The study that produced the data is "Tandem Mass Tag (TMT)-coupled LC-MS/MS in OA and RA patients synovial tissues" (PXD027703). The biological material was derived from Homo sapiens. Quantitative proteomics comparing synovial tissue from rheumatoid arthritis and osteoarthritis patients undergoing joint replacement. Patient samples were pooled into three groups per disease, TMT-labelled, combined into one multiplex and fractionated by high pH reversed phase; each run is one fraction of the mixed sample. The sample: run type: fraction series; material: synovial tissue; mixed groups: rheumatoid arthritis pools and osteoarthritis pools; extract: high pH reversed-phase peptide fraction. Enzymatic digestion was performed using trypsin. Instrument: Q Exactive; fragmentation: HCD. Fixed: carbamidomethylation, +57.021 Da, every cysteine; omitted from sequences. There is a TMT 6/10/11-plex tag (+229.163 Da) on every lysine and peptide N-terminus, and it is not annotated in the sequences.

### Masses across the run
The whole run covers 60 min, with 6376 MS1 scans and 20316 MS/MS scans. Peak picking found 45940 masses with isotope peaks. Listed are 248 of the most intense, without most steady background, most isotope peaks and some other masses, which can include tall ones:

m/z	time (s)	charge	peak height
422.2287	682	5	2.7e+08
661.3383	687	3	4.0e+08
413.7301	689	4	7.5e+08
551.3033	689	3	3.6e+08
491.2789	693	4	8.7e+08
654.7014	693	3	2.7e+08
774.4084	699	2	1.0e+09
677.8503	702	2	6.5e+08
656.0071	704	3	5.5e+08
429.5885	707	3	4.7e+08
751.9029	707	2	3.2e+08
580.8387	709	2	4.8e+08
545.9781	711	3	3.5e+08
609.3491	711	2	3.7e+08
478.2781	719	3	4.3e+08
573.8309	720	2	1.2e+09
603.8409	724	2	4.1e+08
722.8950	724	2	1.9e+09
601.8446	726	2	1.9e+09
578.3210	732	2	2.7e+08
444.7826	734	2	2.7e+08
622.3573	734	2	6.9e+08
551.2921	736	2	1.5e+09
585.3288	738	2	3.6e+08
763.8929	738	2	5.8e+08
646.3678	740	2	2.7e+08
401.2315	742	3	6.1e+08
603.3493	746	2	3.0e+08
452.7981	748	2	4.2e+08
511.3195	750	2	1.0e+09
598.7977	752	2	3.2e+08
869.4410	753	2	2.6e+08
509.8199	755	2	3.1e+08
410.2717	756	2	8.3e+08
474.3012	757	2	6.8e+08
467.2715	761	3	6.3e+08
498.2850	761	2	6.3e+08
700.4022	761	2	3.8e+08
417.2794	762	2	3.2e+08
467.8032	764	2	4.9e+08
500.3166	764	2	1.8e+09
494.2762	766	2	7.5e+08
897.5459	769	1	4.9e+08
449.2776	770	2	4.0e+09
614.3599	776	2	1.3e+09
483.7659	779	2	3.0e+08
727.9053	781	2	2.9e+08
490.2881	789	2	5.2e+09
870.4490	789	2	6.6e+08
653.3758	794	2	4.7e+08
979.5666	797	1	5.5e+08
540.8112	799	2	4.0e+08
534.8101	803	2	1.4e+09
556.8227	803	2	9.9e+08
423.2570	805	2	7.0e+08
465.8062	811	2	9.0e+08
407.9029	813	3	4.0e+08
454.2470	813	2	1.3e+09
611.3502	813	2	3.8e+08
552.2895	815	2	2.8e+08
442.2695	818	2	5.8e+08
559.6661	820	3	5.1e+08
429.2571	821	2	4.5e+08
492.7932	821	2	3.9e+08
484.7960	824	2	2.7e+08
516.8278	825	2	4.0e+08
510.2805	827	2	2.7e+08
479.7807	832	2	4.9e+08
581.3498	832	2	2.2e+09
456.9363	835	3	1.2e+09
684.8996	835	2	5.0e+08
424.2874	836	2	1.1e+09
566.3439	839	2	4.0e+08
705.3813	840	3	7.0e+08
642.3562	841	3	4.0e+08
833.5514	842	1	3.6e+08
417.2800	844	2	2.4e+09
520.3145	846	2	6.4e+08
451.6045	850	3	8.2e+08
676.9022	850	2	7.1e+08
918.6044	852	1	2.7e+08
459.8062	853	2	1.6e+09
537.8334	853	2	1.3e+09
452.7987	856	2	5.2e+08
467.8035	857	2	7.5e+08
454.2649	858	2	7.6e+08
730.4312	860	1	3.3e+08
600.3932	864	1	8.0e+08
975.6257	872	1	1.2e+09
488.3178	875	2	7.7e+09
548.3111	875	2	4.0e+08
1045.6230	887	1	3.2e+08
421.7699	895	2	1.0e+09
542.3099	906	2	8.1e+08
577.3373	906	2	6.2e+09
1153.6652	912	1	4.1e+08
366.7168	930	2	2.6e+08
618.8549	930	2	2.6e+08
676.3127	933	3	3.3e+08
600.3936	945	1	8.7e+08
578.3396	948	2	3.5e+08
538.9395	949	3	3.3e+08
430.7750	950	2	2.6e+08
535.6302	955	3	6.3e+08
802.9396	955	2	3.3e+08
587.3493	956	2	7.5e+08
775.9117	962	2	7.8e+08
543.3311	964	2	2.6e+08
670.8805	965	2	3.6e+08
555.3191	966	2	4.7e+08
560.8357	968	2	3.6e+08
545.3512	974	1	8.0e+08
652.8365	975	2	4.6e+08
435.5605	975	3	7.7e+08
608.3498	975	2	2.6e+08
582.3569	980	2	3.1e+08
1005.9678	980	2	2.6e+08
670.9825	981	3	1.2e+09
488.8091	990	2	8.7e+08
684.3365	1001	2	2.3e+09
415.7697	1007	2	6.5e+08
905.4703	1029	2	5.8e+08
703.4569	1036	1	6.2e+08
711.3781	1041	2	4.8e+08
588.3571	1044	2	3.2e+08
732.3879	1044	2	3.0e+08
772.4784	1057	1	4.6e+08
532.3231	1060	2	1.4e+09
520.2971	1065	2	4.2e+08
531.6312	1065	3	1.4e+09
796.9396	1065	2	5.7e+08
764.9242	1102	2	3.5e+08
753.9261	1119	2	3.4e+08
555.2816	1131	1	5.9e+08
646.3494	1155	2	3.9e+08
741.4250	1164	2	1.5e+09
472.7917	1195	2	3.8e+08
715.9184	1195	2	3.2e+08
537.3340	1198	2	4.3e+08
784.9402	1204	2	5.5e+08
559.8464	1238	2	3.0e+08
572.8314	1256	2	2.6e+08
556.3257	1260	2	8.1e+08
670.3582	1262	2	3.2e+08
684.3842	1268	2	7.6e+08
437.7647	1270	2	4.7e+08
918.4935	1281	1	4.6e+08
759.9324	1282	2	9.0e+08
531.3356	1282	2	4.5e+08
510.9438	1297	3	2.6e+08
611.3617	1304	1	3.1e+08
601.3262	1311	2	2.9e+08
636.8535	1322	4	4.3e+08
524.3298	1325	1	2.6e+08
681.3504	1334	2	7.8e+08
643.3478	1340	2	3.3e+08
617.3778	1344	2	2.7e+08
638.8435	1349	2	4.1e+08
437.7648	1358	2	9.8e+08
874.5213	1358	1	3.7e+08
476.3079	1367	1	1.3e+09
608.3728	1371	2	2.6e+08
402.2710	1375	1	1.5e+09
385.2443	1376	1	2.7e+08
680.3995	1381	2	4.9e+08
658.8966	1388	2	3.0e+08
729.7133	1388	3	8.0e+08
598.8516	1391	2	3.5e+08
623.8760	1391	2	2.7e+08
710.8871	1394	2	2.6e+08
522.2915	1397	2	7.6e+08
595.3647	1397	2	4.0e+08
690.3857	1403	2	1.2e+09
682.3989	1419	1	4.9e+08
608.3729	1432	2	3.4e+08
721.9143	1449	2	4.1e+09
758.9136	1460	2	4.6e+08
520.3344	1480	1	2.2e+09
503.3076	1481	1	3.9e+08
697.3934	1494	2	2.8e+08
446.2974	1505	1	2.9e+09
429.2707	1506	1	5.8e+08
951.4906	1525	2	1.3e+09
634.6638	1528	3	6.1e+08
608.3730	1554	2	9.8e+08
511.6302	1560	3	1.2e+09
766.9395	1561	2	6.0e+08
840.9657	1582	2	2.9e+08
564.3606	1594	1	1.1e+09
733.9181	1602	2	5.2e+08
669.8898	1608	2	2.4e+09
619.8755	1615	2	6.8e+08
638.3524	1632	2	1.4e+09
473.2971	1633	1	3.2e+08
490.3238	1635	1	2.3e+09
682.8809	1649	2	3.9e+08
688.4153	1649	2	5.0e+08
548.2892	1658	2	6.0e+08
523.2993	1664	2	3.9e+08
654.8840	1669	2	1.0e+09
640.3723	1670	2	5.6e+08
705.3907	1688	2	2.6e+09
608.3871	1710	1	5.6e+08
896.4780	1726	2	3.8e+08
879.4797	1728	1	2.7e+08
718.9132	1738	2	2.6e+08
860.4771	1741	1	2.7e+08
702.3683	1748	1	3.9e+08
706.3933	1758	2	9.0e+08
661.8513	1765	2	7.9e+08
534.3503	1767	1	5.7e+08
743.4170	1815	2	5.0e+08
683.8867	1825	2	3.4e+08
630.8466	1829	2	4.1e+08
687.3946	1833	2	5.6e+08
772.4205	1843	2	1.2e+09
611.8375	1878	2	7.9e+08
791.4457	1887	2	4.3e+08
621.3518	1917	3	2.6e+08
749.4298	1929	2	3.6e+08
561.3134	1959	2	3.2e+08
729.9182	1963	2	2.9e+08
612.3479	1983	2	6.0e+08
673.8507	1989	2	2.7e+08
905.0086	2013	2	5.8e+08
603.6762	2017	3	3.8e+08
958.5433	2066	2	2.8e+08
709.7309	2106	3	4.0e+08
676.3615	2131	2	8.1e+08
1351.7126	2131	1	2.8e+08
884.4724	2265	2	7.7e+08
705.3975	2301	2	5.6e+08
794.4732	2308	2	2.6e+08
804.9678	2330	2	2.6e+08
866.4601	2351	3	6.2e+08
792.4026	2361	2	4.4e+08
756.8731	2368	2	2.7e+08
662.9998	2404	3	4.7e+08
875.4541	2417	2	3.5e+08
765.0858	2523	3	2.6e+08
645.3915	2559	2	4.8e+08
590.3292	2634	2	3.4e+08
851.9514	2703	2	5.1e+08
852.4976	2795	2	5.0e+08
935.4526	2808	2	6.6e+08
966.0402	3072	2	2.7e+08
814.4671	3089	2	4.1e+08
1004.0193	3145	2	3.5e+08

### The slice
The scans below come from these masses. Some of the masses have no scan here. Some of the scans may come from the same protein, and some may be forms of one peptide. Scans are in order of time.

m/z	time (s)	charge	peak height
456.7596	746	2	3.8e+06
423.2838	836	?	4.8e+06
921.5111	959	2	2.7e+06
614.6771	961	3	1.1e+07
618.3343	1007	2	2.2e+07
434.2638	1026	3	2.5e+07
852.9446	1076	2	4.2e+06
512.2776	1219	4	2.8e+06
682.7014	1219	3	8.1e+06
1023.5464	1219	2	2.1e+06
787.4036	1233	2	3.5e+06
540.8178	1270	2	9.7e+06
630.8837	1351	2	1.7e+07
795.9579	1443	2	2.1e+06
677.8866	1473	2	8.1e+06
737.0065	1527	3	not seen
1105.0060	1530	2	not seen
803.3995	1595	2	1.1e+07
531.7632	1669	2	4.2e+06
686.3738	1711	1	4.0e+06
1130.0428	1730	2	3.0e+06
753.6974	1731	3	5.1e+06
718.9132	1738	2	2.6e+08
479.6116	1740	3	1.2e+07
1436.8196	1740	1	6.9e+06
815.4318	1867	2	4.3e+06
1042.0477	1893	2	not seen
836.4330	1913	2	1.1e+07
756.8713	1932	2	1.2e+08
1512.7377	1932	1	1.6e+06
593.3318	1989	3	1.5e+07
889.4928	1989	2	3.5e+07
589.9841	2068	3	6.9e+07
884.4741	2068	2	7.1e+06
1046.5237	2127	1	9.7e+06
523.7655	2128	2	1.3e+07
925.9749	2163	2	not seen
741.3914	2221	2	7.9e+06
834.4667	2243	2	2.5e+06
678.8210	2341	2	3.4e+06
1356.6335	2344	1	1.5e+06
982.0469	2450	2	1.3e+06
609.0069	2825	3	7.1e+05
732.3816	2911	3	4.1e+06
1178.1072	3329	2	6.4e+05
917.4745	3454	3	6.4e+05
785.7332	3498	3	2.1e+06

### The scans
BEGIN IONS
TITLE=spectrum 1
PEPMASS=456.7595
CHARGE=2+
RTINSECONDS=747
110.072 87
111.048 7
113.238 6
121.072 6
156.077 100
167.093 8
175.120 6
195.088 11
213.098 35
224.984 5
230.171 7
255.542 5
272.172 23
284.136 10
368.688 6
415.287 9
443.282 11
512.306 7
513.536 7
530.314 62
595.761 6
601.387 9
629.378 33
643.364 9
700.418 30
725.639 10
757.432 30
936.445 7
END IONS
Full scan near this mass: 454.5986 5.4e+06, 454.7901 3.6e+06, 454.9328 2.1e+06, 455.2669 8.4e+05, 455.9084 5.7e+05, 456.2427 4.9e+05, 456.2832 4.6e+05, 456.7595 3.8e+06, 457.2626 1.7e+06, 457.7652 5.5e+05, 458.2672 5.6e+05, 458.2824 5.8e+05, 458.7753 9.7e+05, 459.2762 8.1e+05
Explained peaks:
- 156.077: y1 +H
- 213.098: y2 +G
- 284.136: y3 +A
- 443.282: b3 +GGV
- 530.314: b4 +S
- 629.378: b5 +V
- 700.418: b6 +A
- 757.432: b7 +G
- 195.088: y2-H2O
- 512.306: b4-H2O
- 415.287: a3
- 601.387: a5
- 110.072: Imm-H
- 230.171: tag ion
Rank 1: GGVSVAGH (0.98)

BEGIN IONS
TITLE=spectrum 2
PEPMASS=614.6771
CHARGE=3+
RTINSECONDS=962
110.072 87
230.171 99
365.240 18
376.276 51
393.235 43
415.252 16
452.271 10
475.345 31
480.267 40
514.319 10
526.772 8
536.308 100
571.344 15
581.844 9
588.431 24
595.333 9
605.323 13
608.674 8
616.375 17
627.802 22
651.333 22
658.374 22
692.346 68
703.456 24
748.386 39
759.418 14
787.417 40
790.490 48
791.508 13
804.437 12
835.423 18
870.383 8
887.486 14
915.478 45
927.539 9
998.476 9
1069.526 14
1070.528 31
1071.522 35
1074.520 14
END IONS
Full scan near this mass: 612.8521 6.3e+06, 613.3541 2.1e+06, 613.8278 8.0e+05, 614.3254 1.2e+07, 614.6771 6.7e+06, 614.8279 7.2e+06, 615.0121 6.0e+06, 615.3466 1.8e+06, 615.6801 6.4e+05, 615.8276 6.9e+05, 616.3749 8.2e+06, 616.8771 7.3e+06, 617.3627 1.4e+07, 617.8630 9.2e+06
Explained peaks:
- 376.276: y1 +K
- 475.345: y2 +V
- 588.431: y3 +I
- 703.456: y4 +D
- 790.490: y5 +S
- 927.539: y6 +H
- 415.252: b2 +GQ
- 514.319: b3 +V
- 571.344: b4 +G
- 658.374: b5 +S
- 787.417: b6 +E
- 915.478: b7 +Q
- 526.772: b8²⁺ +H
- 627.802: b10²⁺ +SD
- 759.418: a6
- 887.486: a7
- 608.674: precursor-H2O³⁺
- 110.072: Imm-H
- 230.171: tag ion
Rank 1: GQVGSEQHSDIVK (0.99)

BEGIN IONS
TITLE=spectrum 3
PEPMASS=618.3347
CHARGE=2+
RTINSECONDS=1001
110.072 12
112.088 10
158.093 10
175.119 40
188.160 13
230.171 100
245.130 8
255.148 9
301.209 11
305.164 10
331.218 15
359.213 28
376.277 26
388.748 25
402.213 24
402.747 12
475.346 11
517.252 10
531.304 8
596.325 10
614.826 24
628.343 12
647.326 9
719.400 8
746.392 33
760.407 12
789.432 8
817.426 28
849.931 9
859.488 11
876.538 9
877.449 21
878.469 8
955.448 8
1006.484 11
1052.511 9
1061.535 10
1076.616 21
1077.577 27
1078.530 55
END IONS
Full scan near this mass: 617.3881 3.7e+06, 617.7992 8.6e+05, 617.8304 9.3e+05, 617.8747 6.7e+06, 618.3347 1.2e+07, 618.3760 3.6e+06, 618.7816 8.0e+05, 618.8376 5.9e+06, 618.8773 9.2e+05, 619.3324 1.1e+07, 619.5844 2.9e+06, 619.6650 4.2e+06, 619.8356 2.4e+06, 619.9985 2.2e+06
Explained peaks:
- 175.119: y1 +R
- 877.449: y8
- 359.213: b1 +E
- 531.304: b3 +AT
- 746.392: b5 +TN
- 817.426: b6 +A
- 1061.535: b8 +PF
- 158.093: y1-NH3
- 305.164: y2-NH3
- 402.213: y3-NH3
- 331.218: a1
- 789.432: a6
- 112.088: Imm-R-NH3
- 230.171: tag ion
Rank 1: EATTNAPFR (0.99)

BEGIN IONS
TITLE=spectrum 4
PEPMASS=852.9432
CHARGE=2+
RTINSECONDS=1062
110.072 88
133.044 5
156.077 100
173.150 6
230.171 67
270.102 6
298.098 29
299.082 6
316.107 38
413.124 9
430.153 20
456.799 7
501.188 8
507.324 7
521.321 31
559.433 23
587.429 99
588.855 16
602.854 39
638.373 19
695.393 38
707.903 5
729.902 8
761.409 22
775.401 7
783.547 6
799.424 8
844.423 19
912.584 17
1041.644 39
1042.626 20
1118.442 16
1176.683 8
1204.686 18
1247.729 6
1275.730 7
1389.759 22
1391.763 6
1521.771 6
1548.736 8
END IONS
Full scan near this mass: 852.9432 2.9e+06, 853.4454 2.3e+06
Explained peaks:
- 156.077: y1 +H
- 316.107: y2 +C
- 430.153: y3 +N
- 501.188: y4 +A
- 1118.442: y9
- 587.429: b1 +K
- 783.547: b3 +PV
- 912.584: b4 +E
- 1041.644: b5 +E
- 521.321: b5²⁺
- 1204.686: b6 +Y
- 602.854: b6²⁺
- 1275.730: b7 +A
- 638.373: b7²⁺
- 1389.759: b8 +N
- 695.393: b8²⁺
- 775.401: b9²⁺ +C
- 298.098: y2-H2O
- 413.124: y3-NH3
- 559.433: a1
- 844.423: precursor-NH3²⁺
- 110.072: Imm-H
- 133.044: Imm-C(cam)
- 230.171: tag ion
Rank 1: KPVEEYANCH (0.99)

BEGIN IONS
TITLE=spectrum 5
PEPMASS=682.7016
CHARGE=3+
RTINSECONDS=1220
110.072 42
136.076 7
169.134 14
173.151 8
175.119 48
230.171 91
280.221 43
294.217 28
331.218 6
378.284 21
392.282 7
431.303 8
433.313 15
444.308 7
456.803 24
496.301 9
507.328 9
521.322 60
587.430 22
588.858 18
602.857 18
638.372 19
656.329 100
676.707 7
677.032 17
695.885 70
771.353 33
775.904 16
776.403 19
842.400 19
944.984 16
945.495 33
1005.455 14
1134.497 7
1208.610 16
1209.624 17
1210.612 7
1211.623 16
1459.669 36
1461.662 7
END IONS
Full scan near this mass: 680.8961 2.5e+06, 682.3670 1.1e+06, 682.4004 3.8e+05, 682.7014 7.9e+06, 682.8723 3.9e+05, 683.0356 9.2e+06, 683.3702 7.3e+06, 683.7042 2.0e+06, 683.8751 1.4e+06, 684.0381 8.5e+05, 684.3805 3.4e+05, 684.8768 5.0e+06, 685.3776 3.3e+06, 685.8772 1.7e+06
Compared with scan 4, the neutral mass is about 341.21 Da heavier. Shared peaks include scan 4's b1, b5²⁺, b6²⁺ and b7²⁺. Shifted by that mass: scan 4's y3 to 771.353 (y6 here), y4 to 842.400 (y7 here), y9 to 1459.669 (y12 here).
Explained peaks:
- 175.119: y1 +R
- 496.301: y4 +HLA
- 656.329: y5 +C
- 771.353: y6 +N[Deamidated]
- 842.400: y7 +A
- 1005.455: y8 +Y
- 1134.497: y9 +E
- 1459.669: y12 +PVE
- 587.430: b1 +K
- 294.217: b1²⁺
- 392.282: b3²⁺ +PV
- 456.803: b4²⁺ +E
- 521.322: b5²⁺ +E
- 602.857: b6²⁺ +Y
- 638.372: b7²⁺ +A
- 695.885: b8²⁺ +N[Deamidated]
- 775.904: b9²⁺ +C
- 676.707: precursor-H2O³⁺
- 677.032: precursor-NH3³⁺
- 110.072: Imm-H
- 136.076: Imm-Y
- 230.171: tag ion
- 776.403: b9²⁺ M+1
Rank 1: KPVEEYAN[Deamidated]CHLAR (0.99)

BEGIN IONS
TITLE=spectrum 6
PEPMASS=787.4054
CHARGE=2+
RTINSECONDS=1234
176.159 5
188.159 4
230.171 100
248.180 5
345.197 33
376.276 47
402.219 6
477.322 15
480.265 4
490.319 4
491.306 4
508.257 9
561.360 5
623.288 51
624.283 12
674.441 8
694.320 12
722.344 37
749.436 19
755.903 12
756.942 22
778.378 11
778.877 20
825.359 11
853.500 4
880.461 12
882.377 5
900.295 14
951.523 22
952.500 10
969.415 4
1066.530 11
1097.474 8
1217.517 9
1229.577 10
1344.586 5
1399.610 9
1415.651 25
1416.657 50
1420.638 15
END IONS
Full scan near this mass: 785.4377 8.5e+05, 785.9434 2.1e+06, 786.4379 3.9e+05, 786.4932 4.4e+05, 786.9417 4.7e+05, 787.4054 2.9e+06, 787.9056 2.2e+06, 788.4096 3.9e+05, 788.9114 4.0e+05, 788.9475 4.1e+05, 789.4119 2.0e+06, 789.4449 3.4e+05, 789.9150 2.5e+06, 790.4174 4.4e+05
Explained peaks:
- 376.276: y1 +K
- 477.322: y2 +T
- 749.436: y5 +GSQ
- 880.461: y6 +M
- 951.523: y7 +A
- 1066.530: y8 +D
- 345.197: b1 +D
- 508.257: b2 +Y
- 623.288: b3 +D
- 694.320: b4 +A
- 825.359: b5 +M
- 882.377: b6 +G
- 969.415: b7 +S
- 1097.474: b8 +Q
- 480.265: a2
- 778.877: precursor-NH3²⁺
- 230.171: tag ion
Rank 1: DYDAMGSQTK (0.99)

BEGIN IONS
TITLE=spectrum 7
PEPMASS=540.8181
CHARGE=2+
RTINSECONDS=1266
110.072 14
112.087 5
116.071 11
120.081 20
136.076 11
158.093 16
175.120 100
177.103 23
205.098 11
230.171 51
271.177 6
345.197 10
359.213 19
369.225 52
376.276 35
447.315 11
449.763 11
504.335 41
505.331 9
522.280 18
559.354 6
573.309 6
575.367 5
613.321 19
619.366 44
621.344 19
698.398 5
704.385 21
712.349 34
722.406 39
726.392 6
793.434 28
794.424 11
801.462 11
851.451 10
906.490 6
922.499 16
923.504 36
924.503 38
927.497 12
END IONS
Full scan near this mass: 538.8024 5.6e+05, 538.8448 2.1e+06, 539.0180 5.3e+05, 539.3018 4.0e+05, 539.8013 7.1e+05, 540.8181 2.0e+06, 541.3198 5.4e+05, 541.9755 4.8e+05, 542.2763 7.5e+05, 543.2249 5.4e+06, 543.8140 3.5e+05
Explained peaks:
- 175.120: y1 +R
- 559.354: y5
- 359.213: b1 +E
- 522.280: b2 +Y
- 621.344: b3 +V
- 722.406: b4 +T
- 793.434: b5 +A
- 158.093: y1-NH3
- 271.177: y2-NH3
- 704.385: b4-H2O
- 112.087: Imm-R-NH3
- 136.076: Imm-Y
- 230.171: tag ion
Rank 1: EYVTAIR (0.99)

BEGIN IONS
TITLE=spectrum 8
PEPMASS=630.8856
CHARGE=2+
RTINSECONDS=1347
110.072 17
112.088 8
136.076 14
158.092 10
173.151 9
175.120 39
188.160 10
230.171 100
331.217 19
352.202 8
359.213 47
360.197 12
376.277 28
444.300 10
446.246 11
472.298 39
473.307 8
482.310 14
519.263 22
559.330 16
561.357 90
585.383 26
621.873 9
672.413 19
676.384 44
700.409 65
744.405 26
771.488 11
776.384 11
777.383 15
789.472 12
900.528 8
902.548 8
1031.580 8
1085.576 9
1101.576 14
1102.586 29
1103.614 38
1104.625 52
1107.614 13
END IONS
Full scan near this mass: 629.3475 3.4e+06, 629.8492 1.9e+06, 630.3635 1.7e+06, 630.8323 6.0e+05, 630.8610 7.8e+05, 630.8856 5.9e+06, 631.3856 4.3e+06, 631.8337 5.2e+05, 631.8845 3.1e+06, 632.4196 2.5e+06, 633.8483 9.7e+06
Explained peaks:
- 376.277: y1 +K
- 561.357: y3 +GQ
- 676.384: y4 +D
- 789.472: y5 +L
- 902.548: y6 +I
- 359.213: b1 +E
- 472.298: b2 +I
- 585.383: b3 +L
- 700.409: b4 +D
- 331.217: a1
- 444.300: a2
- 672.413: a4
- 621.873: precursor-H2O²⁺
- 230.171: tag ion
Rank 1: EILDGQK (0.98)

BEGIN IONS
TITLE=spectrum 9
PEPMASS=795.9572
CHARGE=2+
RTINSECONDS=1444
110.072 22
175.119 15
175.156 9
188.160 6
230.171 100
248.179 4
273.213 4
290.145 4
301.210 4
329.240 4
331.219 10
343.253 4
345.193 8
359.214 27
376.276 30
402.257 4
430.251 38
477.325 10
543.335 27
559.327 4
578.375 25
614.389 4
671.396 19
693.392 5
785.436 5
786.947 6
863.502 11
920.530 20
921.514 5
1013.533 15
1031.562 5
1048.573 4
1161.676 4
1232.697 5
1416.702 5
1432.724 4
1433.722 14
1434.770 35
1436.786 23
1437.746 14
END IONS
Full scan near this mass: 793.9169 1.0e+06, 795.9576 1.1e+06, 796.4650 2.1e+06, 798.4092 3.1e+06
Explained peaks:
- 376.276: y1 +K
- 477.325: y2 +T
- 578.375: y3 +T
- 693.392: y4 +D
- 863.502: y6 +GL
- 920.530: y7 +G
- 1048.573: y8 +Q
- 1161.676: y9 +I
- 1232.697: y10 +A
- 359.214: b1 +E
- 430.251: b2 +A
- 543.335: b3 +I
- 671.396: b4 +Q
- 785.436: b6 +GG
- 1013.533: b8 +LD
- 1031.562: y8-NH3
- 331.219: a1
- 402.257: a2
- 786.947: precursor-H2O²⁺
- 230.171: tag ion
Rank 1: EAIQGGLDTTK (0.99)

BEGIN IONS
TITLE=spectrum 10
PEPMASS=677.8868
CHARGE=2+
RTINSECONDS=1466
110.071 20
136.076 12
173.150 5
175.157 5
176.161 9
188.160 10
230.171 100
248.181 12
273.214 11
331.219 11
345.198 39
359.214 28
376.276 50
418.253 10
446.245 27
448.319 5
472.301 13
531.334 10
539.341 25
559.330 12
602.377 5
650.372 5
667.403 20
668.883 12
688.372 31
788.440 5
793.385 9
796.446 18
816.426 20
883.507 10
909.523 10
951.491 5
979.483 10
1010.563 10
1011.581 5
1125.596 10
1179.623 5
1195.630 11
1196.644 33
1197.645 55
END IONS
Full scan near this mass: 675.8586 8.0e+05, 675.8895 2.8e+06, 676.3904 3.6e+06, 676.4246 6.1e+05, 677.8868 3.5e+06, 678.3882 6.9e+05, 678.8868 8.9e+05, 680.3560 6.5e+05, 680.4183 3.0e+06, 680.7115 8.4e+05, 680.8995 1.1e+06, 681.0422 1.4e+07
Explained peaks:
- 376.276: y1 +K
- 539.341: y2 +Y
- 667.403: y3 +Q
- 796.446: y4 +E
- 909.523: y5 +I
- 1010.563: y6 +T
- 345.198: b1 +D
- 446.245: b2 +T
- 559.330: b3 +I
- 688.372: b4 +E
- 816.426: b5 +Q
- 979.483: b6 +Y
- 650.372: y3-NH3
- 418.253: a2
- 531.334: a3
- 788.440: a5
- 668.883: precursor-H2O²⁺
- 136.076: Imm-Y
- 230.171: tag ion
Rank 1: DTIEQYK (0.99)

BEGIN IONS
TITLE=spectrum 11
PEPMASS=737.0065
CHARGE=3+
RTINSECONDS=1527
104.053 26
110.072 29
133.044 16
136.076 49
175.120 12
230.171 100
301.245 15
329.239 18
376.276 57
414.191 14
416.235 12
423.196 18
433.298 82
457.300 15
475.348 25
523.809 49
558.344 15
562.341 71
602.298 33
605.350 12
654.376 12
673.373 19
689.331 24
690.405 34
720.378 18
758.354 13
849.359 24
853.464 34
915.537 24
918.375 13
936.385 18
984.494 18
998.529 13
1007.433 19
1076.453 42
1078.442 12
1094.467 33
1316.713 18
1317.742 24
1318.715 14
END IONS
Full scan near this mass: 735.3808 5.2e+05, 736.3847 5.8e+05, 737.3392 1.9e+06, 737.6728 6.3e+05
Explained peaks:
- 376.276: y1 +K
- 433.298: y2 +G
- 562.341: y3 +E
- 690.405: y4 +Q
- 853.464: y5 +Y
- 416.235: b2 +AD
- 602.298: b4 +GE
- 689.331: b5 +S
- 849.359: b6 +C
- 1007.433: b8 +SA
- 1094.467: b9 +S
- 673.373: y4-NH3
- 1076.453: b9-H2O
- 104.053: Imm-M
- 133.044: Imm-C(cam)
- 136.076: Imm-Y
- 230.171: tag ion
Rank 1: ADGESCSASMMYQEGK (0.99)

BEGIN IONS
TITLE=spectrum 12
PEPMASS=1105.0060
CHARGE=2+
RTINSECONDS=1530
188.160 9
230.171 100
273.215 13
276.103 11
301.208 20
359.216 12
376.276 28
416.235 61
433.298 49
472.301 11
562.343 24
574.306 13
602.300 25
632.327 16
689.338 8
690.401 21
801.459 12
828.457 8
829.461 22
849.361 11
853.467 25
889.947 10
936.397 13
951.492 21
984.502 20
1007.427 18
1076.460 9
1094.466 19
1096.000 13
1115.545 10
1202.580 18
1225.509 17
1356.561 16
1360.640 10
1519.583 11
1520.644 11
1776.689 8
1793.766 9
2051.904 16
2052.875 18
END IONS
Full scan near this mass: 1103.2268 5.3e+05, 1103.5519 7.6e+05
Same neutral mass as scan 11, in a different charge state and at about the same time. Shared peaks include scan 11's b6, b8, b9, y1, y2, y3, y4 and y5.
Explained peaks:
- 376.276: y1 +K
- 433.298: y2 +G
- 562.343: y3 +E
- 690.401: y4 +Q
- 853.467: y5 +Y
- 984.502: y6 +M
- 1115.545: y7 +M
- 1202.580: y8 +S
- 1360.640: y10 +SA
- 1793.766: y14
- 301.208: b1 +A
- 416.235: b2 +D
- 602.300: b4 +GE
- 689.338: b5 +S
- 849.361: b6 +C
- 936.397: b7 +S
- 1007.427: b8 +A
- 1094.466: b9 +S
- 1225.509: b10 +M
- 1356.561: b11 +M
- 1776.689: b14 +YQE
- 1076.460: b9-H2O
- 273.215: a1
- 574.306: a4
- 1096.000: precursor-H2O²⁺
- 230.171: tag ion
Rank 1: ADGESCSASMMYQEGK (0.99)

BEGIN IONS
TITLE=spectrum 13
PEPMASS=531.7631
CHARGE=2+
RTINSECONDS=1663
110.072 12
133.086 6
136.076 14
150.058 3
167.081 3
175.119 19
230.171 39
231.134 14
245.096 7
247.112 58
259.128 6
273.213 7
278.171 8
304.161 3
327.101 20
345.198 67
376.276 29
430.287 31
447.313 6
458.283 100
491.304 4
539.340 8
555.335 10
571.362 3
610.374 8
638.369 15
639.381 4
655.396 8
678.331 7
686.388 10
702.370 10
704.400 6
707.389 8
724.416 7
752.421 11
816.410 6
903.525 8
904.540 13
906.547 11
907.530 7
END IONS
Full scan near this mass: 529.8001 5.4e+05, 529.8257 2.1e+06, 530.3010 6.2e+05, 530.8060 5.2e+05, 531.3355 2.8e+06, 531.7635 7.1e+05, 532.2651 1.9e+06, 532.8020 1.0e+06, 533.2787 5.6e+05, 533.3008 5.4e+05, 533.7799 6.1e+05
Explained peaks:
- 150.058: y1 +M
- 247.112: y2 +P
- 345.198: b1 +D
- 458.283: b2 +I
- 555.335: b3 +P
- 702.370: b4 +M[Oxidation]
- 816.410: b5 +N
- 638.369: b4-CH4SO
- 430.287: a2
- 245.096: internal PM[Oxidation]
- 230.171: tag ion
Rank 1: DIPM[Oxidation]NPM (0.99)

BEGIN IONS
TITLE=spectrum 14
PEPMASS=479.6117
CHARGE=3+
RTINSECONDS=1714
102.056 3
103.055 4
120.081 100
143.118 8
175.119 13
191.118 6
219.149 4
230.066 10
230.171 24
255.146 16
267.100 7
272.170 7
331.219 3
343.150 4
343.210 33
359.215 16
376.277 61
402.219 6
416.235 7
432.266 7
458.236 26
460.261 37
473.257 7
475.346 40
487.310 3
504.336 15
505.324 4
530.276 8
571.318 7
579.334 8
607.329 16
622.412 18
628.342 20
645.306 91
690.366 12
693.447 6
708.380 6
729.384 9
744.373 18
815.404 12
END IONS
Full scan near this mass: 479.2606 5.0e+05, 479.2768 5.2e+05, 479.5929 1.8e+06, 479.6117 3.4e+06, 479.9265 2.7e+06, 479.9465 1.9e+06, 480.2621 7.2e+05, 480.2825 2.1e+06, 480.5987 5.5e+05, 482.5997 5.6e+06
Explained peaks:
- 376.277: y1 +K
- 475.346: y2 +V
- 622.412: y3 +F
- 693.447: y4 +A
- 402.219: b2 +DG
- 473.257: b3 +A
- 530.276: b4 +G
- 645.306: b5 +D
- 744.373: b6 +V
- 815.404: b7 +A
- 120.081: Imm-F
- 230.171: tag ion
Rank 1: DGAGDVAFVK (0.99)
Probable second peptide in the scan: ETFTTGLDAPR, charge 3, m/z 479.59; its peaks: y1 175.119, y2 272.170, y3 343.210, y4 458.236, b2 460.261, y5 571.318, b3 607.329, y6 628.342, b4 708.380

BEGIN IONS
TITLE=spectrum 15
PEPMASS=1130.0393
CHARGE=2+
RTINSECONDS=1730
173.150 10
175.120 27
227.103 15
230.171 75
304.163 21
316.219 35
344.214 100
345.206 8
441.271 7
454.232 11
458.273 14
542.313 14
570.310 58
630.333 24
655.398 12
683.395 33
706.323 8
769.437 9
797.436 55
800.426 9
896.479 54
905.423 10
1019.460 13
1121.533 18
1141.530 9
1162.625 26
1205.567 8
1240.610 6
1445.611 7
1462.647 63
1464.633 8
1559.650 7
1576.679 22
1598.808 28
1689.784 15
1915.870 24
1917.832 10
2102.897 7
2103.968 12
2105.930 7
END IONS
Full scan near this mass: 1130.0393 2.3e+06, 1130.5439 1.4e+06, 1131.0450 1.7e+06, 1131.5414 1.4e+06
Explained peaks:
- 175.120: y1 +R
- 304.163: y2 +E
- 706.323: y5 +CIE
- 905.423: y7 +AQ
- 1019.460: y8 +N
- 1205.567: y10 +SV
- 1462.647: y12 +PC
- 1576.679: y13 +N
- 1689.784: y14 +L
- 1915.870: y16 +PE
- 344.214: b1 +N
- 441.271: b2 +P
- 570.310: b3 +E
- 683.395: b4 +L
- 797.436: b5 +N
- 1240.610: b9
- 1445.611: y12-NH3
- 1559.650: y13-NH3
- 316.219: a1
- 542.313: a3
- 655.398: a4
- 1121.533: precursor-NH3²⁺
- 227.103: internal PE
- 454.232: internal PELN
- 230.171: tag ion
Rank 1: NPELNPCSVNAQCIEER (0.99)

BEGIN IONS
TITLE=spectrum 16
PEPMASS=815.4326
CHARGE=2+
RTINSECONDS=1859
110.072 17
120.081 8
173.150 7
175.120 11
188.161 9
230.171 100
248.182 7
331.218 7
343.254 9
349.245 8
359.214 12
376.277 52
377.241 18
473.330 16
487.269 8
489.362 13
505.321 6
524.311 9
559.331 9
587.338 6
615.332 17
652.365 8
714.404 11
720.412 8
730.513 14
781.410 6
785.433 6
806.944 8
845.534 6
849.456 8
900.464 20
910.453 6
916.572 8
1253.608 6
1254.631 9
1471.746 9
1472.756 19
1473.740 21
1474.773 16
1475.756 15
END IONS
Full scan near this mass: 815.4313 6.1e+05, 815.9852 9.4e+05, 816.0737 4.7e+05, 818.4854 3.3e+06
Explained peaks:
- 376.277: y1 +K
- 505.321: y2 +E
- 720.412: y4 +NT
- 849.456: y5 +E
- 377.241: b1 +F
- 524.311: b2 +F
- 652.365: b3 +Q
- 781.410: b4 +E
- 910.453: b5 +E
- 349.245: a1
- 120.081: Imm-F
- 230.171: tag ion
Rank 1: FFQEENTEK (0.99)

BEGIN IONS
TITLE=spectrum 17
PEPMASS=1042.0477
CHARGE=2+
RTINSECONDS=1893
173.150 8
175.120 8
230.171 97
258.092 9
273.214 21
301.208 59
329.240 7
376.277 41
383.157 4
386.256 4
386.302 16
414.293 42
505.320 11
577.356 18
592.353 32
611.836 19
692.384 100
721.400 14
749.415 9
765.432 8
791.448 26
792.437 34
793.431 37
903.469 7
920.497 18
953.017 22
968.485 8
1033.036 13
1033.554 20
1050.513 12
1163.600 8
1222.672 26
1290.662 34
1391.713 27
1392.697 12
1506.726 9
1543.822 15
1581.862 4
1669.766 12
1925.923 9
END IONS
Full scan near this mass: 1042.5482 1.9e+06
Explained peaks:
- 376.277: y1 +K
- 505.320: y2 +E
- 592.353: y3 +S
- 721.400: y4 +E
- 792.437: y5 +A
- 920.497: y6 +Q
- 1290.662: y9 +PCI
- 1391.713: y10 +T
- 1506.726: y11 +D
- 301.208: b1 +A
- 414.293: b2 +I
- 577.356: b3 +Y
- 692.384: b4 +D
- 793.431: b5 +T
- 1050.513: b7 +PC
- 1163.600: b8 +I
- 903.469: y6-NH3
- 273.214: a1
- 386.302: a2
- 765.432: a5
- 1033.036: precursor-H2O²⁺
- 258.092: internal PC
- 230.171: tag ion
Rank 1: AIYDTPCIQAESEK (0.99)

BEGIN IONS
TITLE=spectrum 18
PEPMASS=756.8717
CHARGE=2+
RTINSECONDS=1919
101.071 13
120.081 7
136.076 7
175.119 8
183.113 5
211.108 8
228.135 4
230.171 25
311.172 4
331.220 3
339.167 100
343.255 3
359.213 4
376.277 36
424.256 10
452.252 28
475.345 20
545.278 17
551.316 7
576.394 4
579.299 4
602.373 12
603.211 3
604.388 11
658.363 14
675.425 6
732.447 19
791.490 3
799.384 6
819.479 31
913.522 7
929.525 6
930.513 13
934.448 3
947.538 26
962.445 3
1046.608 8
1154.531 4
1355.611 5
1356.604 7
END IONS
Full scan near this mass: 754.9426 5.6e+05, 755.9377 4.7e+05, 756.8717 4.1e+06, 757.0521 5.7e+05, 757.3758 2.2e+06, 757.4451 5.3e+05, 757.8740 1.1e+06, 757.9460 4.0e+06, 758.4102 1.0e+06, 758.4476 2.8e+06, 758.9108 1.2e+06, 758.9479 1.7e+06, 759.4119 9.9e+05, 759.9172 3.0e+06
Explained peaks:
- 175.119: y1 +R
- 934.448: y8
- 1154.531: y10 +GY
- 359.213: b1 +E
- 579.299: b3 +GY
- 799.384: b5 +YG
- 962.445: b6 +Y
- 331.220: a1
- 120.081: Imm-F
- 136.076: Imm-Y
- 230.171: tag ion
Rank 1: EGYYGYTGAFR (0.90)

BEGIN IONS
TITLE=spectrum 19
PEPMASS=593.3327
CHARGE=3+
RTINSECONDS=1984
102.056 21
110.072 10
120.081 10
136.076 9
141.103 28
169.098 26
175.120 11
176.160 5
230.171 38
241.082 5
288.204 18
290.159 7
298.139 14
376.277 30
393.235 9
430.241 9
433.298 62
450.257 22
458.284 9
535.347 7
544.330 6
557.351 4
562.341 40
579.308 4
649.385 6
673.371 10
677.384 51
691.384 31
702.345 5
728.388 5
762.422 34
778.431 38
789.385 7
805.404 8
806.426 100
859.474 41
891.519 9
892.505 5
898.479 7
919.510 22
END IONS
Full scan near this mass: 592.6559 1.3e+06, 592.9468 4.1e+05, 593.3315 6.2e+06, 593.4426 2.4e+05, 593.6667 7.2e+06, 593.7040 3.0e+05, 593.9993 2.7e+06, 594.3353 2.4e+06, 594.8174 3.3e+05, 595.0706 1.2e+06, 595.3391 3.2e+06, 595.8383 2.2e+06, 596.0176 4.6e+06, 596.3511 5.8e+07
Explained peaks:
- 376.277: y1 +K
- 433.298: y2 +G
- 562.341: y3 +E
- 691.384: y4 +E
- 762.422: y5 +A
- 859.474: y6 +P
- 430.241: y6²⁺
- 393.235: b1 +Y
- 450.257: b2 +G
- 677.384: b4 +LN
- 806.426: b5 +E
- 919.510: b6 +L
- 544.330: y3-H2O
- 673.371: y4-H2O
- 535.347: a3
- 649.385: a4
- 778.431: a5
- 891.519: a6
- 141.103: internal PA-CO
- 169.098: internal PA
- 298.139: internal PAE
- 102.056: Imm-E
- 136.076: Imm-Y
- 230.171: tag ion
Rank 1: YGLNELPAEEGK (0.99)

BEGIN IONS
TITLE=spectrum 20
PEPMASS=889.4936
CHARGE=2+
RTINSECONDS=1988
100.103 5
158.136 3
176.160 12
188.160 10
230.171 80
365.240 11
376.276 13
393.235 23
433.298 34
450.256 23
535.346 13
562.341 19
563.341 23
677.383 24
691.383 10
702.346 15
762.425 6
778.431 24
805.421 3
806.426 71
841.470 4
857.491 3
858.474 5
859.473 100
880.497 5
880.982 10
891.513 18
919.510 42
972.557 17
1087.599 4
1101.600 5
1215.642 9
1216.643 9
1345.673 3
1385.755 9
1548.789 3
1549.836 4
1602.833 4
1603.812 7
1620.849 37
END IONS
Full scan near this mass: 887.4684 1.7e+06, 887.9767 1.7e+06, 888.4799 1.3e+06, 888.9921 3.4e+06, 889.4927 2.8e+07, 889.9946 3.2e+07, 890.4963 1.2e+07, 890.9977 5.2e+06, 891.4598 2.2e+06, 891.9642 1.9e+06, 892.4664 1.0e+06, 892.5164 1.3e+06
Same neutral mass as scan 19, in a different charge state and at about the same time. Shared peaks include scan 19's b5, b6, y1, y2, y3, y4, y5 and y6.
Explained peaks:
- 376.276: y1 +K
- 433.298: y2 +G
- 562.341: y3 +E
- 691.383: y4 +E
- 762.425: y5 +A
- 859.473: y6 +P
- 972.557: y7 +L
- 1101.600: y8 +E
- 1215.642: y9 +N
- 1385.755: y11 +GL
- 393.235: b1 +Y
- 450.256: b2 +G
- 563.341: b3 +L
- 677.383: b4 +N
- 806.426: b5 +E
- 919.510: b6 +L
- 1087.599: b8 +PA
- 1216.643: b9 +E
- 841.470: y6-H2O
- 365.240: a1
- 535.346: a3
- 778.431: a5
- 891.513: a6
- 880.982: precursor-NH3²⁺
- 230.171: tag ion
Rank 1: YGLNELPAEEGK (0.99)

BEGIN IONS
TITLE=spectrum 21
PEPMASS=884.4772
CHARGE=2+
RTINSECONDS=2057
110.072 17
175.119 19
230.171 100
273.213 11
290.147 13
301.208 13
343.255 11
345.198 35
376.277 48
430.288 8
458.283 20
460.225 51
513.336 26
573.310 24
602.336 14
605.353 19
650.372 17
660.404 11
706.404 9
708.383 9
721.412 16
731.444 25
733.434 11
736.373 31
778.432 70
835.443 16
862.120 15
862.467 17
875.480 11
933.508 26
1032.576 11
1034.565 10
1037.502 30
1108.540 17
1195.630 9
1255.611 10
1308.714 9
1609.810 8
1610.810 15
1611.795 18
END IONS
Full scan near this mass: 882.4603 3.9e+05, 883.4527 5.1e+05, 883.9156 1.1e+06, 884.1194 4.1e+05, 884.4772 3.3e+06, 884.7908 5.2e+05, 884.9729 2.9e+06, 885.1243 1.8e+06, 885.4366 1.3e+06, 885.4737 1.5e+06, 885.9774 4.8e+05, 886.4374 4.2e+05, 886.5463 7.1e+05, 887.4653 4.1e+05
Explained peaks:
- 376.277: y1 +K
- 513.336: y2 +H
- 660.404: y3 +F
- 731.444: y4 +A
- 933.508: y6 +SD
- 1032.576: y7 +V
- 1195.630: y8 +Y
- 1308.714: y9 +L
- 345.198: b1 +D
- 460.225: b2 +D
- 573.310: b3 +L
- 736.373: b4 +Y
- 835.443: b5 +V
- 1037.502: b7 +SD
- 1108.540: b8 +A
- 1255.611: b9 +F
- 708.383: a4
- 110.072: Imm-H
- 230.171: tag ion
Rank 1: DDLYVSDAFHK (0.90)

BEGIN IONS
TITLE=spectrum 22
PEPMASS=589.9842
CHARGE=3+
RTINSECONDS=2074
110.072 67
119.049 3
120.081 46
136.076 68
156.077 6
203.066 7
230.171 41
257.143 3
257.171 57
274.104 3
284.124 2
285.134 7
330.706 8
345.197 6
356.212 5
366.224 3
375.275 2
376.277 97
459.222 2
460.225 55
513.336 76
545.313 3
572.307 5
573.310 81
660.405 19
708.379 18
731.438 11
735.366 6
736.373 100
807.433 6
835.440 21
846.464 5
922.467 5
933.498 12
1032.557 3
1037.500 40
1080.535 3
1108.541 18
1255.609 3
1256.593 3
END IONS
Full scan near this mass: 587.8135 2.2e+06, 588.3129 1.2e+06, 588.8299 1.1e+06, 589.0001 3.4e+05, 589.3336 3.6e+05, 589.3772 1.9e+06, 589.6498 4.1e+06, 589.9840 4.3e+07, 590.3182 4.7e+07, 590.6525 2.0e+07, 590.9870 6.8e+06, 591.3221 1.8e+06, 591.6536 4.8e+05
Same neutral mass as scan 21, in a different charge state and at about the same time. Shared peaks include scan 21's b7, b8, b9, y1, y2, y3, y4 and y6.
Explained peaks:
- 376.277: y1 +K
- 513.336: y2 +H
- 257.171: y2²⁺
- 660.405: y3 +F
- 330.706: y3²⁺
- 731.438: y4 +A
- 366.224: y4²⁺
- 846.464: y5 +D
- 933.498: y6 +S
- 345.197: b1 +D
- 460.225: b2 +D
- 573.310: b3 +L
- 736.373: b4 +Y
- 835.440: b5 +V
- 922.467: b6 +S
- 1037.500: b7 +D
- 1108.541: b8 +A
- 1255.609: b9 +F
- 545.313: a3
- 708.379: a4
- 203.066: internal SD
- 274.104: internal SDA
- 285.134: internal FH
- 110.072: Imm-H
- 120.081: Imm-F
- 136.076: Imm-Y
- 230.171: tag ion
Rank 1: DDLYVSDAFHK (0.99)

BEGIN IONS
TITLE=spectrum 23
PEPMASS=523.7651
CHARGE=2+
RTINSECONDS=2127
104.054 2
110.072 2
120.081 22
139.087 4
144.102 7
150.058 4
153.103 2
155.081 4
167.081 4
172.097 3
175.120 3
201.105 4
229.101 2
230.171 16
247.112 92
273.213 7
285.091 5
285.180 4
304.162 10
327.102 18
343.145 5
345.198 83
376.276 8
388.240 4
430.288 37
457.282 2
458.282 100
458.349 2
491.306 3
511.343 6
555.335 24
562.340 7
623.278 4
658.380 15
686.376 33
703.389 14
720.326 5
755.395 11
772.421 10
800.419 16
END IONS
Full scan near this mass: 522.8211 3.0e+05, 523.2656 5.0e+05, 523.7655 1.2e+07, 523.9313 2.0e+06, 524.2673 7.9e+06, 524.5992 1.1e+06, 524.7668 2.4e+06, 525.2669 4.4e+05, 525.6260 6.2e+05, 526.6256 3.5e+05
Relative to scan 13, this peptide measures about 16.00 Da lighter. Recurring here: scan 13's b1, b2, b3, y1 and y2. Shifted by that mass: scan 13's b4 to 686.376, b5 to 800.419.
Explained peaks:
- 150.058: y1 +M
- 247.112: y2 +P
- 345.198: b1 +D
- 458.282: b2 +I
- 555.335: b3 +P
- 686.376: b4 +M
- 800.419: b5 +N
- 229.101: y2-H2O
- 343.145: y3-H2O
- 430.288: a2
- 658.380: a4
- 772.421: a5
- 104.054: Imm-M
- 230.171: tag ion
Rank 1: DIPMNPM (0.99)

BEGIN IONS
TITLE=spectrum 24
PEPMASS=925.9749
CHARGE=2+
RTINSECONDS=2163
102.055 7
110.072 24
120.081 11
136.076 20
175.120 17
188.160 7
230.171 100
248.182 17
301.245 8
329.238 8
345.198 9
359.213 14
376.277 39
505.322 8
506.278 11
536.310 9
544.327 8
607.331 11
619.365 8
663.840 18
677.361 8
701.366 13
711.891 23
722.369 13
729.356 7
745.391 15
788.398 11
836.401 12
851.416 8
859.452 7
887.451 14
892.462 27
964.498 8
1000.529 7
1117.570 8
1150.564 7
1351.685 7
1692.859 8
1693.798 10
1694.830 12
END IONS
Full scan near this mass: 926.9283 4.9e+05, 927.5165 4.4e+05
Explained peaks:
- 376.277: y1 +K
- 536.310: y2 +C
- 722.369: y4 +GE
- 851.416: y5 +E
- 964.498: y6 +L
- 1150.564: y7 +W
- 329.238: b1 +V
- 701.366: b4 +NEE
- 887.451: b5 +W
- 1000.529: b6 +L
- 301.245: a1
- 544.327: a3
- 859.452: a5
- 102.055: Imm-E
- 230.171: tag ion
Rank 1: VNEEWLEGECK (0.99)

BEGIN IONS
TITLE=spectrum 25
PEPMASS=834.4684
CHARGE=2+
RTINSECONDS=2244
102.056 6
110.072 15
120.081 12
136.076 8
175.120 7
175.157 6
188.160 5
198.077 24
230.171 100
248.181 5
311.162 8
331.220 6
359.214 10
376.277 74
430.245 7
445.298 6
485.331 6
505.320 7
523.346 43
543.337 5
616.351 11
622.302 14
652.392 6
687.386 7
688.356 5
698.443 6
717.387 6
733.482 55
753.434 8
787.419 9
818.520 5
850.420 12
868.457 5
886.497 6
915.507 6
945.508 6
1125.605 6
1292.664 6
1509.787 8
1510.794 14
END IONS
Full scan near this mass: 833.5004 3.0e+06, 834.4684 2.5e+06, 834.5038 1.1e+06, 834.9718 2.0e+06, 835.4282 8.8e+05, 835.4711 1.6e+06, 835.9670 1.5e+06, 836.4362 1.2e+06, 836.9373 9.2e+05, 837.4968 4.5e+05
Explained peaks:
- 376.277: y1 +K
- 505.320: y2 +E
- 652.392: y3 +F
- 1125.605: y8
- 359.214: b1 +E
- 430.245: b2 +A
- 543.337: b3 +L
- 717.387: b5 +SS
- 945.508: b7 +VE
- 1292.664: b10 +AFE
- 331.220: a1
- 102.056: Imm-E
- 120.081: Imm-F
- 230.171: tag ion
Rank 1: EALSSVEAFEK (0.99)

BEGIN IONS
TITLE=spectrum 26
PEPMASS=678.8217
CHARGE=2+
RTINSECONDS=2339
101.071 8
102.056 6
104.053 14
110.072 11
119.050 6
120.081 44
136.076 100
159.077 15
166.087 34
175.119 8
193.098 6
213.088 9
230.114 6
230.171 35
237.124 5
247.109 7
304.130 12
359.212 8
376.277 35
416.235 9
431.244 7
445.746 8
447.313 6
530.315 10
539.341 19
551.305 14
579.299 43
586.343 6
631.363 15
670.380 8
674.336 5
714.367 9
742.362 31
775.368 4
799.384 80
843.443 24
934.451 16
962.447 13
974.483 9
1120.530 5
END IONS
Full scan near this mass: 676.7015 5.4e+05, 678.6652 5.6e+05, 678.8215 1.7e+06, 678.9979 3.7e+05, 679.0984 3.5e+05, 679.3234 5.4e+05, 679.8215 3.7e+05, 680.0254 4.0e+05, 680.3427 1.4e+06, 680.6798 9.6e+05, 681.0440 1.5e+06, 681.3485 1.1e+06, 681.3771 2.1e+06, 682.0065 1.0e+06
Compared with scan 18, the neutral mass is about 156.10 Da lighter. Shared peaks include scan 18's b1, b3, b5 and b6.
Explained peaks:
- 166.087: y1 +F
- 237.124: y2 +A
- 359.212: b1 +E
- 416.235: b2 +G
- 579.299: b3 +Y
- 742.362: b4 +Y
- 799.384: b5 +G
- 962.447: b6 +Y
- 551.305: a3
- 714.367: a4
- 934.451: a6
- 159.077: internal TG
- 230.114: internal TGA
- 102.056: Imm-E
- 120.081: Imm-F
- 136.076: Imm-Y
- 230.171: tag ion
Rank 1: EGYYGYTGAF (0.99)

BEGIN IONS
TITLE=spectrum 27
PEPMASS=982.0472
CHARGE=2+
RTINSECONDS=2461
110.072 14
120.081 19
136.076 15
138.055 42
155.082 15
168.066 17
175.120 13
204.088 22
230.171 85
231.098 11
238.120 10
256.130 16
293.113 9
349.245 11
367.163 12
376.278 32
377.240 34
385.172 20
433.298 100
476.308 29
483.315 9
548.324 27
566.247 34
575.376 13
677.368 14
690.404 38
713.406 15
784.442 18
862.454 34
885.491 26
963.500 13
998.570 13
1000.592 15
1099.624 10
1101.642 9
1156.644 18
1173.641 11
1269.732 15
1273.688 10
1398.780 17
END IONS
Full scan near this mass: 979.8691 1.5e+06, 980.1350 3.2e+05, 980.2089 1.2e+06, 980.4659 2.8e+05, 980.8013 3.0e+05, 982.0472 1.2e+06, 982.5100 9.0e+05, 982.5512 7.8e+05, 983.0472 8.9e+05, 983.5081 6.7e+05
Explained peaks:
- 376.278: y1 +K
- 433.298: y2 +G
- 548.324: y3 +N[Deamidated]
- 677.368: y4 +E
- 1000.592: y7 +PLI
- 1101.642: y8 +T
- 1273.688: y10 +GD
- 377.240: b1 +F
- 476.308: b2 +V
- 575.376: b3 +V
- 690.404: b4 +D
- 862.454: b6 +GD
- 963.500: b7 +T
- 1173.641: b9 +PL
- 349.245: a1
- 120.081: Imm-F
- 230.171: tag ion
Rank 1: FVVDGDTPLIEN[Deamidated]GK (0.99)

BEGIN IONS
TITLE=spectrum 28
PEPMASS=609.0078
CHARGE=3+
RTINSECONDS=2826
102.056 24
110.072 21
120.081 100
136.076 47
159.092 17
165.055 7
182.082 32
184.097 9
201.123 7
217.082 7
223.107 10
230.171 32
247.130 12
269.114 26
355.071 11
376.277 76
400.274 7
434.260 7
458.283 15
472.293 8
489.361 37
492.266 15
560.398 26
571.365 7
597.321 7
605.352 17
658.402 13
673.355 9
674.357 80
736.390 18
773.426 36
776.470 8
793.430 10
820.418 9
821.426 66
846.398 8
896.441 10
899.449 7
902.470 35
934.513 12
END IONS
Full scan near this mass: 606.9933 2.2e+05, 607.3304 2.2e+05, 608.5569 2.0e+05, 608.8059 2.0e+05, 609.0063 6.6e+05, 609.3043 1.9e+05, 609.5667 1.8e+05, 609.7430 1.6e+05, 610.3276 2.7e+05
Explained peaks:
- 376.277: y1 +K
- 489.361: y2 +I
- 560.398: y3 +A
- 776.470: y5 +SE
- 458.283: b2 +LD
- 571.365: b3 +I
- 658.402: b4 +S
- 773.426: b5 +D
- 902.470: b6 +E
- 102.056: Imm-E
- 120.081: Imm-F
- 230.171: tag ion
Rank 1: LDISDEFSEAIK (0.99)

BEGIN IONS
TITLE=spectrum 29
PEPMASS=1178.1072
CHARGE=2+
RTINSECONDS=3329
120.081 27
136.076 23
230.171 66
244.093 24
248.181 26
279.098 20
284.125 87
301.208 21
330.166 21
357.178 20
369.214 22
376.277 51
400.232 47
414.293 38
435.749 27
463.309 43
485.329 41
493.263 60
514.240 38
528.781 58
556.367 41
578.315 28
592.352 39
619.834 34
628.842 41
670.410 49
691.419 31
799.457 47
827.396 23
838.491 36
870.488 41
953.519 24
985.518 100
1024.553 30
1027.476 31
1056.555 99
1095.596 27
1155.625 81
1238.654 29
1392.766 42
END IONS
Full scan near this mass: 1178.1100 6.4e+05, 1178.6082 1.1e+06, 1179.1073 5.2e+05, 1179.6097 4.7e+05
Explained peaks:
- 301.208: b1 +A
- 414.293: b2 +I
- 485.329: b3 +A
- 556.367: b4 +A
- 670.410: b5 +N
- 799.457: b6 +E
- 870.488: b7 +A
- 985.518: b8 +D
- 1056.555: b9 +A
- 1155.625: b10 +V
- 1238.654: b11-H2O
- 244.093: internal DAG
- 330.166: internal TLD
- 357.178: internal ADAV
- 136.076: Imm-Y
- 230.171: tag ion
Rank 1: AIAANEADAVTLDAGLVYDAY (0.99)

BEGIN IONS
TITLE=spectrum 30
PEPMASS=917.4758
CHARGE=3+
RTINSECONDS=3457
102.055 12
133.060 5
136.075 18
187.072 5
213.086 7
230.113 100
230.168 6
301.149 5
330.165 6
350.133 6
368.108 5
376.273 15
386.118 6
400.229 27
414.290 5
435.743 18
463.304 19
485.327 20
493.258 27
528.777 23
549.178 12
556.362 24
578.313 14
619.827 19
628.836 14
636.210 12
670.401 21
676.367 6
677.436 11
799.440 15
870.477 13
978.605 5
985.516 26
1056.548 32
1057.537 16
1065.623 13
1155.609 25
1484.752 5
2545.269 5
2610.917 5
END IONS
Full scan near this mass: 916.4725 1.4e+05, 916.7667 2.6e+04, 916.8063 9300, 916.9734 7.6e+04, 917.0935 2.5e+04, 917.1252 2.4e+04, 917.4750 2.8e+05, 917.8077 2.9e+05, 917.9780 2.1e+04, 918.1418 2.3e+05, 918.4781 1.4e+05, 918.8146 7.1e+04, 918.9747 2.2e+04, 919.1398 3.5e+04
Against scan 29, the neutral mass is about 395.21 Da heavier. Shared peaks include that scan's b3, b4, b5, b6, b7, b8, b9 and b10.
Explained peaks:
- 133.060: y1 +N
- 230.113: y2 +P
- 301.149: y3 +A
- 414.290: b2 +AI
- 485.327: b3 +A
- 556.362: b4 +A
- 670.401: b5 +N
- 799.440: b6 +E
- 870.477: b7 +A
- 985.516: b8 +D
- 1056.548: b9 +A
- 1155.609: b10 +V
- 1484.752: b13 +TLD
- 213.086: y2-NH3
- 187.072: internal AD
- 330.165: internal TLD
- 350.133: internal YDA
- 102.055: Imm-E
- 136.075: Imm-Y
- 230.168: tag ion
Rank 1: AIAANEADAVTLDAGLVYDAYLAPN (0.99)

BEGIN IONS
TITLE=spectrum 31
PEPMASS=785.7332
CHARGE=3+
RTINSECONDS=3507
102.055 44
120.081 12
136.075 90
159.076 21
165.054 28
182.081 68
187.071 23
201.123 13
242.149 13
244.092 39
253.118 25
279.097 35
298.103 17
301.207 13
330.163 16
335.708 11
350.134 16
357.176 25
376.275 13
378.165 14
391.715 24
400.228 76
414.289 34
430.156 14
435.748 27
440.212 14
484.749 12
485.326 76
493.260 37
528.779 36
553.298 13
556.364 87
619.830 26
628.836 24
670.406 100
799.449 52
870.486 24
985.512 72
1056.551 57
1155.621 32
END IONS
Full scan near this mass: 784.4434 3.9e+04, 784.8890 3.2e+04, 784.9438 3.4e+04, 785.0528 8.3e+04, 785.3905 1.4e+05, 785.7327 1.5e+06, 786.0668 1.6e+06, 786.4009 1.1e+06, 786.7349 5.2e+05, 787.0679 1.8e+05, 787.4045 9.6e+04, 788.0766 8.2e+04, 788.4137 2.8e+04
Same neutral mass as scan 29, in a different charge state, but 3 min later. Shared peaks include scan 29's b3, b4, b5, b6, b7, b8, b9 and b10.
Explained peaks:
- 182.081: y1 +Y
- 253.118: y2 +A
- 301.207: b1 +A
- 414.289: b2 +I
- 485.326: b3 +A
- 556.364: b4 +A
- 670.406: b5 +N
- 799.449: b6 +E
- 870.486: b7 +A
- 985.512: b8 +D
- 1056.551: b9 +A
- 1155.621: b10 +V
- 350.134: y3-H2O
- 159.076: internal AD-CO
- 187.071: internal AD
- 201.123: internal VT
- 242.149: internal AGL
- 244.092: internal NE
- 279.097: internal YD
- 330.163: internal TLD
- 357.176: internal ADAV
- 378.165: internal VYD
- 430.156: internal NEAD
- 102.055: Imm-E
- 136.075: Imm-Y
Rank 1: AIAANEADAVTLDAGLVYDAY (0.99)

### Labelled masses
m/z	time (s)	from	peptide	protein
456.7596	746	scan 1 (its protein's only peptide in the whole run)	GGVSVAGH	SEC23IP (rests on one peptide)
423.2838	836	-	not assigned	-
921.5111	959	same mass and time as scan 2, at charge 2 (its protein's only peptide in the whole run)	GQVGSEQHSDIVK	VSIG4 (rests on one peptide)
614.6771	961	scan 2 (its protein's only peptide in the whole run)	GQVGSEQHSDIVK	VSIG4 (rests on one peptide)
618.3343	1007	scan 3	EATTNAPFR	SERPINB1
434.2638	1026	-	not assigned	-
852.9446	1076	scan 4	KPVEEYANCH	TF
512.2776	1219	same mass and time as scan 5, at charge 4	KPVEEYAN[Deamidated]CHLAR	TF
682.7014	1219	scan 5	KPVEEYAN[Deamidated]CHLAR	TF
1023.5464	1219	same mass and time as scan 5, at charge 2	KPVEEYAN[Deamidated]CHLAR	TF
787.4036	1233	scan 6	DYDAMGSQTK	RUVBL2
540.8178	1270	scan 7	EYVTAIR	TF
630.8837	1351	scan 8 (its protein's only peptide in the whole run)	EILDGQK	TRIP4 (rests on one peptide)
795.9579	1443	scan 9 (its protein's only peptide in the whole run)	EAIQGGLDTTK	PLIN4 (rests on one peptide)
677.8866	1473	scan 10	DTIEQYK	MYO1D
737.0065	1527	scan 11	ADGESCSASMMYQEGK	SERPINC1
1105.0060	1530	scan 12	ADGESCSASMMYQEGK	SERPINC1
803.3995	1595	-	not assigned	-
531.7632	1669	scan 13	DIPM[Oxidation]NPM	SERPINC1
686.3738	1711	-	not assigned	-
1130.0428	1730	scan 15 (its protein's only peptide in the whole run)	NPELNPCSVNAQCIEER	THBS4 (rests on one peptide)
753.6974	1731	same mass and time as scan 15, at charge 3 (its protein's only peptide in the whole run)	NPELNPCSVNAQCIEER	THBS4 (rests on one peptide)
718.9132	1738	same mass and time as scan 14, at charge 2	DGAGDVAFVK	TF
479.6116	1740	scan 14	DGAGDVAFVK	TF
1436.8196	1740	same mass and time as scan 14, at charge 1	DGAGDVAFVK	TF
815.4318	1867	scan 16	FFQEENTEK	PSMD12
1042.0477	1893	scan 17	AIYDTPCIQAESEK	PSMD12
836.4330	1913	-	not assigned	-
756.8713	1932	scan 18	EGYYGYTGAFR	TF
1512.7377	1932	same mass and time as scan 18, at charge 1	EGYYGYTGAFR	TF
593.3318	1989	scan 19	YGLNELPAEEGK	ATP2A1
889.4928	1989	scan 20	YGLNELPAEEGK	ATP2A1
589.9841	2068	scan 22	DDLYVSDAFHK	SERPINC1
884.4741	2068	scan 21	DDLYVSDAFHK	SERPINC1
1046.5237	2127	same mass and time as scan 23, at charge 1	DIPMNPM	SERPINC1
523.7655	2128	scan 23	DIPMNPM	SERPINC1
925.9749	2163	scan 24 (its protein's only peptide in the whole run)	VNEEWLEGECK	NCF2 (rests on one peptide)
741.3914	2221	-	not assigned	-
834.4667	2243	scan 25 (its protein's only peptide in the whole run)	EALSSVEAFEK	TRAPPC10 (rests on one peptide)
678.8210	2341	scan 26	EGYYGYTGAF	TF
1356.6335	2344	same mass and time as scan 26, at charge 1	EGYYGYTGAF	TF
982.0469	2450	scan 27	FVVDGDTPLIEN[Deamidated]GK	MYO1D
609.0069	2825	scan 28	LDISDEFSEAIK	EHD4
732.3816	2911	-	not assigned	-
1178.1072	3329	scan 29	AIAANEADAVTLDAGLVYDAY	TF
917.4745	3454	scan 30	AIAANEADAVTLDAGLVYDAYLAPN	TF
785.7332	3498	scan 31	AIAANEADAVTLDAGLVYDAY	TF

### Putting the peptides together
- Scans 4, 5, 7, 14, 18, 26, 29, 30 and 31: 8 peptides of Serotransferrin (TF, P02787). These scans cover residues 70-94, 216-225, 337-343, 531-541 and 588-600 of its 698 residues.
- Scans 10 and 27: 2 peptides of Unconventional myosin-Id (MYO1D, O94832). These scans cover residues 61-67 and 282-295 of its 1006 residues.
- Scans 11, 12, 13, 21, 22 and 23: 3 peptides of Antithrombin-III (SERPINC1, P01008). These scans cover residues 46-52, 274-289 and 392-402 of its 464 residues.
- Scans 16 and 17: 2 peptides of 26S proteasome non-ATPase regulatory subunit 12 (PSMD12, O00232). These scans cover residues 213-221 and 249-262 of its 456 residues.